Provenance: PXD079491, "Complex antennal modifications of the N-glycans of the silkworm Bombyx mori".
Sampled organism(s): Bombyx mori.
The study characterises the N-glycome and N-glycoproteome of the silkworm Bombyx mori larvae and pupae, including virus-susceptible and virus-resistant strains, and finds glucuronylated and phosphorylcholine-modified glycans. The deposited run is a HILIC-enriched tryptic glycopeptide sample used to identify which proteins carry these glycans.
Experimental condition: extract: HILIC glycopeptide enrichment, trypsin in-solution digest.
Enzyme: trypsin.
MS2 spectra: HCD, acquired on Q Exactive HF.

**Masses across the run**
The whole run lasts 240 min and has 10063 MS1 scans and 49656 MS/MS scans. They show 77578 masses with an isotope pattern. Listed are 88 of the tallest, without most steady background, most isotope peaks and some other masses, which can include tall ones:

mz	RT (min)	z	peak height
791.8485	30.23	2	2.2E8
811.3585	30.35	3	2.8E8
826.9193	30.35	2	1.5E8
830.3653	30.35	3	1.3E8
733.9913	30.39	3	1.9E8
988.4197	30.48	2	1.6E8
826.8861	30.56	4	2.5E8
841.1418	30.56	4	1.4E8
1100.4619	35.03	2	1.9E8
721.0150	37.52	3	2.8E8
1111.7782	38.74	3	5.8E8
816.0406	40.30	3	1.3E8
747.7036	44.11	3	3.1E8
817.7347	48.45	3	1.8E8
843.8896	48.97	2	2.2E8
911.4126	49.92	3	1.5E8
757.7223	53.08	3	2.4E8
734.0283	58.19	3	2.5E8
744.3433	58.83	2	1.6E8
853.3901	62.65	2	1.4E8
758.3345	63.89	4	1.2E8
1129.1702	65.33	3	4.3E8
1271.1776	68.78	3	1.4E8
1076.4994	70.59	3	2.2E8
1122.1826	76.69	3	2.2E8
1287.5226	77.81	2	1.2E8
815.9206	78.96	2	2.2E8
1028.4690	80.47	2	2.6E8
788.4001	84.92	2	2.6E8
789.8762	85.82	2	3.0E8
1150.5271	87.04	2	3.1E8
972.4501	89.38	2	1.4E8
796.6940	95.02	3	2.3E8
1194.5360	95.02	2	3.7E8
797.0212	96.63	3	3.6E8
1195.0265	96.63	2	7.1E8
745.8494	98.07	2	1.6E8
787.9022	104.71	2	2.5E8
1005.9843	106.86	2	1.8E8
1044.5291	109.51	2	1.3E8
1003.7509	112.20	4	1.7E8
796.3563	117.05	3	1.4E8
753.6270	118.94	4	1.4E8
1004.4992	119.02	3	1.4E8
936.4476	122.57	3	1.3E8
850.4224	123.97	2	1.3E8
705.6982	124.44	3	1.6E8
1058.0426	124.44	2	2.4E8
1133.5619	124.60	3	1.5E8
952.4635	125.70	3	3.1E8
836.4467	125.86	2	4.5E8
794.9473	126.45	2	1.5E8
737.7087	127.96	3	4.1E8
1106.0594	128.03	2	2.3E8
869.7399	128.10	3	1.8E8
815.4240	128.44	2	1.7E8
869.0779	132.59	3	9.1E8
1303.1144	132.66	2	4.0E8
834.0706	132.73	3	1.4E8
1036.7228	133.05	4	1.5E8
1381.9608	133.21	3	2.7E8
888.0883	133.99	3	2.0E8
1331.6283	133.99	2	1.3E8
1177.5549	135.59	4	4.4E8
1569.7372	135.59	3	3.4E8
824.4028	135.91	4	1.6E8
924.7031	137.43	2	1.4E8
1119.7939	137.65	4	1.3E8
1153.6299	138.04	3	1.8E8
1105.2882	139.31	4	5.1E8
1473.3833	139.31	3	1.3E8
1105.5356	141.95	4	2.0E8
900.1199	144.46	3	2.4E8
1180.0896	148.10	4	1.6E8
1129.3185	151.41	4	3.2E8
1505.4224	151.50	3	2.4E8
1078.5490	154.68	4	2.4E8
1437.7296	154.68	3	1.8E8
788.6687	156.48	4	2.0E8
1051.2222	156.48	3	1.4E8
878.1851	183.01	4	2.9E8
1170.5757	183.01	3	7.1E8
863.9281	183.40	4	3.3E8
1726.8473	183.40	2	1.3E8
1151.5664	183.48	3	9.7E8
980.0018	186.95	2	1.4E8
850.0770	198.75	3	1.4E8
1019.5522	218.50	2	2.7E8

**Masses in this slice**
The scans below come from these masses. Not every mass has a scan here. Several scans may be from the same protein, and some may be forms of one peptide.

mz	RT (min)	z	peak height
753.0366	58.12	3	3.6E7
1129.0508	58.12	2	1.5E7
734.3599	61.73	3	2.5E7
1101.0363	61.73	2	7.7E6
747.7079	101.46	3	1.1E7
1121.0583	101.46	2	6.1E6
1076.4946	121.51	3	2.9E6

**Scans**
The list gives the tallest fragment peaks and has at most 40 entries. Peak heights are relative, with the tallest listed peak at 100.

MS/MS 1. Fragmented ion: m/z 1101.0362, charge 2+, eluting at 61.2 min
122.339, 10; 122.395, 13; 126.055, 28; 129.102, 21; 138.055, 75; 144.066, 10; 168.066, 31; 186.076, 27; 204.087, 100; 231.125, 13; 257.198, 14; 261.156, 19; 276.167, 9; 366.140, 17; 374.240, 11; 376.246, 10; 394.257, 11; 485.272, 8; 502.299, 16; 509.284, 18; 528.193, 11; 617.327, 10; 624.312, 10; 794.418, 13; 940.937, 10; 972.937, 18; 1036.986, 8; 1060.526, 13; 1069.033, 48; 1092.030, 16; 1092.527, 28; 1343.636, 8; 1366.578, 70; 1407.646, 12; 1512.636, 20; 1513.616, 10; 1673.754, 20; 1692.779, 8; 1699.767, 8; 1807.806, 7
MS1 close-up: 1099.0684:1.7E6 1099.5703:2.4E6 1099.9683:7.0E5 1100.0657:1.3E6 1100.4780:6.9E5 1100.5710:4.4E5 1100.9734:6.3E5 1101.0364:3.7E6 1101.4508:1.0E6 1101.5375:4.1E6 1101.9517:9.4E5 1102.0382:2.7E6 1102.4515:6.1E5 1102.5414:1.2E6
Possible sequences:
1) KKHN(+0.98)DAVSEM(+15.99)GEQLDQLNK, probability 99%
Fragment annotation: 129.102 y1-H2O; 257.198 b2; 261.156 y2; 374.240 y3; 376.246 b3-H2O; 394.257 b3; 485.272 y4-NH3; 502.299 y4; 509.284 b4; 617.327 y5; 624.312 b5; 794.418 b7; 940.937 y17-CH4SO++; 972.937 y17++; 1036.986 y18++; 1069.033 precursor-CH4SO++; 1092.030 precursor-H2O++; 1092.527 precursor-NH3++; 1407.646 y12; 1692.779 y15; 1699.767 b15; 1807.806 y16

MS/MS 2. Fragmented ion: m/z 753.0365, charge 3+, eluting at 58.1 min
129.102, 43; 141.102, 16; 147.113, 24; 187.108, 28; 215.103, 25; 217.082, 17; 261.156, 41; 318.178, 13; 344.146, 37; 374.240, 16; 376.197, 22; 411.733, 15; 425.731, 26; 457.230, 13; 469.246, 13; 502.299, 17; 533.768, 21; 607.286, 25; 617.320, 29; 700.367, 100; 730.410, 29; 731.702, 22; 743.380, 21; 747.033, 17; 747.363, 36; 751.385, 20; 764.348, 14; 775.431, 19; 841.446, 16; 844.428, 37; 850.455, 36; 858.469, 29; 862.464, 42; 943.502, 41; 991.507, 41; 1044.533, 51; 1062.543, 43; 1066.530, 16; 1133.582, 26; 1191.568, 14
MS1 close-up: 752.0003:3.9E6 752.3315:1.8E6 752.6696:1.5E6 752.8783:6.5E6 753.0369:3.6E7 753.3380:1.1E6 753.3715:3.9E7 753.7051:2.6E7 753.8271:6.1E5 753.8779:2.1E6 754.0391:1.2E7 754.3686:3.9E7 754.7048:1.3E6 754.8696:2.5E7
Possible sequences:
1) (+57.02)-KKHNDAVSEM(+15.99)GEQLDQLNK, probability 35%
2) KKH(+57.02)NDAVSEM(+15.99)GEQLDQLNK, probability 25%
Fragment annotation (first sequence): 129.102 y1-H2O; 147.113 y1; 187.108 VS internal; 217.082 SE internal; 261.156 y2; 374.240 y3; 376.197 b6++; 425.731 b7++; 469.246 b8++; 502.299 y4; 533.768 b9++; 607.286 b10++; 617.320 y5; 730.410 y6; 731.702 precursor-CH4SO+++; 747.033 precursor-H2O+++; 747.363 precursor-NH3+++; 751.385 b6; 764.348 b13++; 841.446 y7-NH3; 850.455 b7; 858.469 y7; 1044.533 y9; 1066.530 b9; 1191.568 y10

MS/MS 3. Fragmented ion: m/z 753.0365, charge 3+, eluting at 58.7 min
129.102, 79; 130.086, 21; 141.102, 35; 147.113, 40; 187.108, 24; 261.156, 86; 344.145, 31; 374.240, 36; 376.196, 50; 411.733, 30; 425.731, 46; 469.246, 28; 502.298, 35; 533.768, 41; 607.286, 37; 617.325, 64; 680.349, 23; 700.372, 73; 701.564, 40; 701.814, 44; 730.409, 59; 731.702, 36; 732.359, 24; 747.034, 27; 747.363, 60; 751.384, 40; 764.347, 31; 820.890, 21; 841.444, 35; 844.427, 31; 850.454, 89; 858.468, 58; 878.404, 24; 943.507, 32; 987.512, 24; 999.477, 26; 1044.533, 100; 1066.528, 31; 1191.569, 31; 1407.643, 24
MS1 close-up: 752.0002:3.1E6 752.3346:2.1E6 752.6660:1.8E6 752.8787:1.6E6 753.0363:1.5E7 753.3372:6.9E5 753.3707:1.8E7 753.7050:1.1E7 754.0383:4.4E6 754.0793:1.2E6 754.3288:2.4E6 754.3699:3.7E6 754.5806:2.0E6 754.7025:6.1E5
Against scan 1, the neutral mass is about 56.03 Da heavier. Recurring here: scan 1's y2, y3, y4, y5 and y12. Shifted by that mass: scan 1's b5 to 680.349, b7 to 850.454.
Possible sequences:
1) (+57.02)-KKHNDAVSEM(+15.99)GEQLDQLNK, probability 70%
Fragment annotation: 129.102 y1-H2O; 130.086 y1-NH3; 147.113 y1; 187.108 VS internal; 261.156 y2; 374.240 y3; 376.196 b6++; 425.731 b7++; 469.246 b8++; 502.298 y4; 533.768 b9++; 607.286 b10++; 617.325 y5; 680.349 b5; 730.409 y6; 731.702 precursor-CH4SO+++; 747.034 precursor-H2O+++; 747.363 precursor-NH3+++; 751.384 b6; 764.347 b13++; 820.890 b14++; 841.444 y7-NH3; 850.454 b7; 858.468 y7; 878.404 b15++; 987.512 y8; 1044.533 y9; 1066.528 b9; 1191.569 y10; 1407.643 y12

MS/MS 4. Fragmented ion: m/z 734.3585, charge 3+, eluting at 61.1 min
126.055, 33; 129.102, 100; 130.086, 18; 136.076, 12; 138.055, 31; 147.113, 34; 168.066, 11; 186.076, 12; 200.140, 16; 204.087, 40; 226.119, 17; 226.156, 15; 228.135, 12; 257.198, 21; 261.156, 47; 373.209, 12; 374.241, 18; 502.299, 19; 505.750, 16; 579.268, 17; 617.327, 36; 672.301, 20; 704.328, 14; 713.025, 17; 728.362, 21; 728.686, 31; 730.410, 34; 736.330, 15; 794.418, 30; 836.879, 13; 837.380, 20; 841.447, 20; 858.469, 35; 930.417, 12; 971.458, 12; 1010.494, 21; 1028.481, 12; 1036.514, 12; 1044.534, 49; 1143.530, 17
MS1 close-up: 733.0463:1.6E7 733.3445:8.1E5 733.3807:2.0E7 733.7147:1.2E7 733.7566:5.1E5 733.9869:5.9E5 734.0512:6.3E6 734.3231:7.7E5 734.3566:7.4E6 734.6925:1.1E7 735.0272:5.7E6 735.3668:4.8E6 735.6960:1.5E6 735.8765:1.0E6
The same neutral mass as scan 1, at another charge and at about the same time. Recurring here: that scan's b2, b7, y2, y3, y4 and y5.
Possible sequences:
1) KKHN(+0.98)DAVSEM(+15.99)GEQLDQLNK, probability 90%
Fragment annotation: 129.102 b2++; 130.086 y1-NH3; 147.113 y1; 200.140 LN-CO internal; 228.135 LN internal; 257.198 b2; 261.156 y2; 374.241 y3; 502.299 y4; 505.750 b9++; 579.268 b10++; 617.327 y5; 672.301 b12++; 704.328 y12++; 713.025 precursor-CH4SO+++; 728.686 precursor-NH3+++; 730.410 y6; 736.330 b13++; 794.418 b7; 841.447 y7-NH3; 858.469 y7; 1010.494 b9; 1044.534 y9

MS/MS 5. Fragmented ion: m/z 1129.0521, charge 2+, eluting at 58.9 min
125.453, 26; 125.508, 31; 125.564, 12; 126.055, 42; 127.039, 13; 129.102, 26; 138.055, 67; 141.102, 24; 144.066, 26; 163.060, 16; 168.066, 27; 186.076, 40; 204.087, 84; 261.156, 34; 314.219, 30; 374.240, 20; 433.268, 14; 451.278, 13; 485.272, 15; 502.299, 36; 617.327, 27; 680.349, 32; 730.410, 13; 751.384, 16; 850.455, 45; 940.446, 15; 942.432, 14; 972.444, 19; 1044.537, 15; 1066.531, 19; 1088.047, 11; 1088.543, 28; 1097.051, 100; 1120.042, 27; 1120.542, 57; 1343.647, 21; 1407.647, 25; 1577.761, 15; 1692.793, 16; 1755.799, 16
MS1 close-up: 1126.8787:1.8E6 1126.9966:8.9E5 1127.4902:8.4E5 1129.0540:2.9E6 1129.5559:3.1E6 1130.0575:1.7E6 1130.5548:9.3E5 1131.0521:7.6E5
Against scan 1, this peptide measures about 56.03 Da heavier. Recurring here: that scan's y2, y3, y4, y5 and y12. Moved by the same mass: scan 1's b5 to 680.349, b7 to 850.455, b15 to 1755.799.
Possible sequences:
1) (+57.02)-KKHNDAVSEM(+15.99)GEQLDQLNK, probability 55%
2) KK(+57.02)HNDAVSEM(+15.99)GEQLDQLNK, probability 10%
Fragment annotation (first sequence): 129.102 y1-H2O; 261.156 y2; 314.219 b2; 374.240 y3; 433.268 b3-H2O; 451.278 b3; 485.272 y4-NH3; 502.299 y4; 617.327 y5; 680.349 b5; 730.410 y6; 751.384 b6; 850.455 b7; 940.446 y17-CH4SO++; 942.432 b16++; 972.444 y17++; 1044.537 y9; 1066.531 b9; 1097.051 precursor-CH4SO++; 1120.042 precursor-H2O++; 1120.542 precursor-NH3++; 1343.647 y12-CH4SO; 1407.647 y12; 1577.761 y14; 1755.799 b15

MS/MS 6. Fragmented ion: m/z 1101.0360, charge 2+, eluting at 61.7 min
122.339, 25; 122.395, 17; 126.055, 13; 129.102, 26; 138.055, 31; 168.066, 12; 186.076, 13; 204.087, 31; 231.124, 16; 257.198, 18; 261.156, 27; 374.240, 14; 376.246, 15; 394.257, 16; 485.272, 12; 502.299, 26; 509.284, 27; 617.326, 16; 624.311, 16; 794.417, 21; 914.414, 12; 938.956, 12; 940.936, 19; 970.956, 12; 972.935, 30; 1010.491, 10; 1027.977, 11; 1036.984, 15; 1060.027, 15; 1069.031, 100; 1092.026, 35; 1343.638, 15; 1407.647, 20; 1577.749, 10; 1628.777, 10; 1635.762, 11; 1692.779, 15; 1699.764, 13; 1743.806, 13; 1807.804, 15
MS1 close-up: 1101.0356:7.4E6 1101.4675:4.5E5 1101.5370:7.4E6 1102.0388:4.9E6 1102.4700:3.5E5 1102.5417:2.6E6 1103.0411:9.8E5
The same precursor as scan 1 and at about the same time. The peaks in common include scan 1's y3, y4, y5, y12, y15, y16, y17++ and y18++.
Possible sequences:
1) KKHN(+0.98)DAVSEM(+15.99)GEQLDQLNK, probability 99%
Fragment annotation: 129.102 y1-H2O; 257.198 b2; 261.156 y2; 374.240 y3; 376.246 b3-H2O; 394.257 b3; 485.272 y4-NH3; 502.299 y4; 509.284 b4; 617.326 y5; 624.311 b5; 794.417 b7; 914.414 b16++; 940.936 y17-CH4SO++; 970.956 b17++; 972.935 y17++; 1010.491 b9; 1027.977 b18++; 1036.984 y18++; 1069.031 precursor-CH4SO++; 1092.026 precursor-H2O++; 1343.638 y12-CH4SO; 1407.647 y12; 1577.749 y14; 1628.777 y15-CH4SO; 1635.762 b15-CH4SO; 1692.779 y15; 1699.764 b15; 1743.806 y16-CH4SO; 1807.804 y16

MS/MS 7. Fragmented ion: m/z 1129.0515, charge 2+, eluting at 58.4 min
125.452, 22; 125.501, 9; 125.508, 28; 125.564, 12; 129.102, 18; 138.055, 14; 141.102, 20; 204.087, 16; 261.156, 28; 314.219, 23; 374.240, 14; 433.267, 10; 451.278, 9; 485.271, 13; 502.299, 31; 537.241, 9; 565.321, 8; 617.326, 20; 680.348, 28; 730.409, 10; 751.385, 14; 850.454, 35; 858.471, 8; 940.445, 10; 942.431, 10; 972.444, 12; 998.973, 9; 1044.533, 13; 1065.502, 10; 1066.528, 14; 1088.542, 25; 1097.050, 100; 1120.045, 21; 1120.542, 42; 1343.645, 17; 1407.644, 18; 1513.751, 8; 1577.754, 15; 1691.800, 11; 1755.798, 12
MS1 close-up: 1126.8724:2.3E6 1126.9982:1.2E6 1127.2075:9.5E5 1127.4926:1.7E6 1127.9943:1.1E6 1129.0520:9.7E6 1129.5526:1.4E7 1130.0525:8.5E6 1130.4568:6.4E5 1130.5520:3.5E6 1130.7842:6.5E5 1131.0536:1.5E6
Relative to scan 1, the neutral mass is about 56.03 Da heavier. The peaks in common include that scan's y2, y3, y4, y5 and y12. Moved by the same mass: scan 1's b4 to 565.321, b5 to 680.348, b7 to 850.454, b15 to 1755.798.
Possible sequences:
1) (+57.02)-KKHNDAVSEM(+15.99)GEQLDQLNK, probability 65%
2) KK(+57.02)HNDAVSEM(+15.99)GEQLDQLNK, probability 5%
Fragment annotation (first sequence): 129.102 y1-H2O; 261.156 y2; 314.219 b2; 374.240 y3; 433.267 b3-H2O; 451.278 b3; 485.271 y4-NH3; 502.299 y4; 565.321 b4; 617.326 y5; 680.348 b5; 730.409 y6; 751.385 b6; 850.454 b7; 858.471 y7; 940.445 y17-CH4SO++; 942.431 b16++; 972.444 y17++; 998.973 b17++; 1044.533 y9; 1066.528 b9; 1097.050 precursor-CH4SO++; 1120.045 precursor-H2O++; 1120.542 precursor-NH3++; 1343.645 y12-CH4SO; 1407.644 y12; 1513.751 y14-CH4SO; 1577.754 y14; 1691.800 b15-CH4SO; 1755.798 b15

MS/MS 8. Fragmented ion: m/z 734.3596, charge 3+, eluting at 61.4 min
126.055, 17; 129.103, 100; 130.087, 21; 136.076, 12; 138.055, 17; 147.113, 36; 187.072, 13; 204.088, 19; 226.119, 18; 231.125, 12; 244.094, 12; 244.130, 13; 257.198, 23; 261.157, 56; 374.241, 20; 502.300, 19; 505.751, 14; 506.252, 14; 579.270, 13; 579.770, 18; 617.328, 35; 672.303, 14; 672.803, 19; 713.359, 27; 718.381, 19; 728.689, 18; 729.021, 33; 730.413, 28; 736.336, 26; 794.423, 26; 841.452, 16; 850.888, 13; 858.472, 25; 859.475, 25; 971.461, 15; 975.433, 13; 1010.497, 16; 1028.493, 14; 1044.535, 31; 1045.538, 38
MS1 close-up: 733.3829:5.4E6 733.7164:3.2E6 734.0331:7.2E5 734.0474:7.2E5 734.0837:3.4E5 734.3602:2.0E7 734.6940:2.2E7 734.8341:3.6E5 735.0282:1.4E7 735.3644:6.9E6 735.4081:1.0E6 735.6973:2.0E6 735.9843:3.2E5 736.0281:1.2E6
Same neutral mass as scan 6, in a different charge state and at about the same time. Shared peaks include scan 6's b2, b7, b9, y2, y3, y4 and y5.
Possible sequences:
1) KKHN(+0.98)DAVSEM(+15.99)GEQLDQLNK, probability 90%
Fragment annotation: 129.103 b2++; 130.087 y1-NH3; 147.113 y1; 187.072 DA internal; 244.094 DQ internal; 244.130 y2-NH3; 257.198 b2; 261.157 y2; 374.241 y3; 502.300 y4; 505.751 b9++; 506.252 b9++ M+1; 579.270 b10++; 579.770 b10++ M+1; 617.328 y5; 672.303 b12++; 672.803 b12++ M+1; 728.689 precursor-NH3+++; 729.021 precursor-NH3+++ M+1; 730.413 y6; 736.336 b13++; 794.423 b7; 841.452 y7-NH3; 858.472 y7; 859.475 y7 M+1; 1010.497 b9; 1044.535 y9; 1045.538 y9 M+1

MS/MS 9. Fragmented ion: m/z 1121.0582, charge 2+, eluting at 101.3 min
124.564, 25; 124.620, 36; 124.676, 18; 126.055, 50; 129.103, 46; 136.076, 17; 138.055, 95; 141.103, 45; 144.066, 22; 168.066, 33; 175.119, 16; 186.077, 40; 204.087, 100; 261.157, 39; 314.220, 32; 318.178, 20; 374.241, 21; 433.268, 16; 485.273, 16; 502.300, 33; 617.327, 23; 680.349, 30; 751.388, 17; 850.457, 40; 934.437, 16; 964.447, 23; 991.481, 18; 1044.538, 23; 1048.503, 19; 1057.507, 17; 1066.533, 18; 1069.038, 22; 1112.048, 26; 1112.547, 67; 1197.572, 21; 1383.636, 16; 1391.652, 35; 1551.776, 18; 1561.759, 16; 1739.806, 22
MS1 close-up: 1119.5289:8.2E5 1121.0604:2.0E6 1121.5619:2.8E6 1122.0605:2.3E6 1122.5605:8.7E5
Possible sequences:
1) KK(+57.02)HNDAVSEMGEQLDQLNK, probability 45%
2) KKH(+57.02)NDAVSEMGEQLDQLNK, probability 15%
3) (+57.02)-KKHNDAVSEMGEQLDQLNK, probability 10%
Fragment annotation (first sequence): 129.103 y1-H2O; 261.157 y2; 314.220 b2; 374.241 y3; 433.268 b3-H2O; 485.273 y4-NH3; 502.300 y4; 617.327 y5; 680.349 b5; 751.388 b6; 850.457 b7; 934.437 b16++; 964.447 y17++; 1044.538 y9; 1066.533 b9; 1112.048 precursor-H2O++; 1112.547 precursor-NH3++; 1197.572 b10; 1383.636 b12; 1391.652 y12; 1561.759 y14; 1739.806 b15

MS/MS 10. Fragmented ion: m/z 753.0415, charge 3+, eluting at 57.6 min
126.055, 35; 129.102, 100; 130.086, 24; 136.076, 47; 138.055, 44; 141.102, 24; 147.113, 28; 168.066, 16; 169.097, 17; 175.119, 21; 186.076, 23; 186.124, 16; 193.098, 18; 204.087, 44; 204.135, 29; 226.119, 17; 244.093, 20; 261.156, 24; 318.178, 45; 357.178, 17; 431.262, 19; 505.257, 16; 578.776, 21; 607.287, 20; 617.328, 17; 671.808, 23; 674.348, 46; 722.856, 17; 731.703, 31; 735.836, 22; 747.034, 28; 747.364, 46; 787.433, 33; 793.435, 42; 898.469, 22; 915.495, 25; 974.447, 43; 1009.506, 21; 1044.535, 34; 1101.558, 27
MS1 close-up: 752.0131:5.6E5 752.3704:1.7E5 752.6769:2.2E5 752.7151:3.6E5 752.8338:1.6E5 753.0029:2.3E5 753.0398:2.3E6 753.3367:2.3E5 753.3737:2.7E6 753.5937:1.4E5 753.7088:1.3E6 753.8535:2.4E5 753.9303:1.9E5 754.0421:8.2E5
Possible sequences:
1) KKHNDAVSEM(+15.99)GEQLDQLNK(+57.02), probability 50%
2) KKHNDAVSEM(+15.99)GEQLD(+57.02)QLNK, probability 10%
Fragment annotation (first sequence): 129.102 b2++; 186.124 y1-H2O; 204.135 y1; 244.093 DQ internal; 318.178 y2; 357.178 QLD internal; 431.262 y3; 505.257 b9++; 578.776 b10++; 607.287 b11++; 671.808 b12++; 674.348 y5; 731.703 precursor-CH4SO+++; 735.836 b13++; 747.034 precursor-H2O+++; 747.364 precursor-NH3+++; 787.433 y6; 793.435 b7; 898.469 y7-NH3; 915.495 y7; 1009.506 b9; 1044.535 y8; 1101.558 y9

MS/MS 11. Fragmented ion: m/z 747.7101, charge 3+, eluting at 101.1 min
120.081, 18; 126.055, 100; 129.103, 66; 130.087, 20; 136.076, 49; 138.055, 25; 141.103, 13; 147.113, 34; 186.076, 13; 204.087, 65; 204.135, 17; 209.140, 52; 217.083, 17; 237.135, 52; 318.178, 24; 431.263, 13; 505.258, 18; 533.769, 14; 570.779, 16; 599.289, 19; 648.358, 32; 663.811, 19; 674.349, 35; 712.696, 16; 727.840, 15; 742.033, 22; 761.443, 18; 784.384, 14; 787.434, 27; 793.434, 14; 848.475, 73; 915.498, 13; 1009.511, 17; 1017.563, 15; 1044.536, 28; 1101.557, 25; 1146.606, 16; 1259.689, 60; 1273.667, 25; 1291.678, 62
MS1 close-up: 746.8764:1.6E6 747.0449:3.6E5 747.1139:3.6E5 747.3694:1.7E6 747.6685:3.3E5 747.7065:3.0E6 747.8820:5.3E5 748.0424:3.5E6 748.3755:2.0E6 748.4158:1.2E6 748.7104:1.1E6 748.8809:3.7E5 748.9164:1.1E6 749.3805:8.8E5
Possible sequences: none found

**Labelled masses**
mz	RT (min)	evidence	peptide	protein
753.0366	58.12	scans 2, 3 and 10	(+57.02)-KKHNDAVSEM(+15.99)GEQLDQLNK (uncertain)	Myosin heavy chain, muscle (A0A8R2QYX1), if the peptide is right
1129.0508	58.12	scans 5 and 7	(+57.02)-KKHNDAVSEM(+15.99)GEQLDQLNK (uncertain)	Myosin heavy chain, muscle (A0A8R2QYX1), if the peptide is right
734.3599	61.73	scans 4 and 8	KKHN(+0.98)DAVSEM(+15.99)GEQLDQLNK	Myosin heavy chain, muscle (A0A8R2QYX1)
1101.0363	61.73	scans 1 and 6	KKHN(+0.98)DAVSEM(+15.99)GEQLDQLNK	Myosin heavy chain, muscle (A0A8R2QYX1)
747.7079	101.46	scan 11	not assigned	-
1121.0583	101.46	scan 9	KK(+57.02)HNDAVSEMGEQLDQLNK (only a guess)	Myosin heavy chain, muscle (A0A8R2QYX1), if the peptide is right
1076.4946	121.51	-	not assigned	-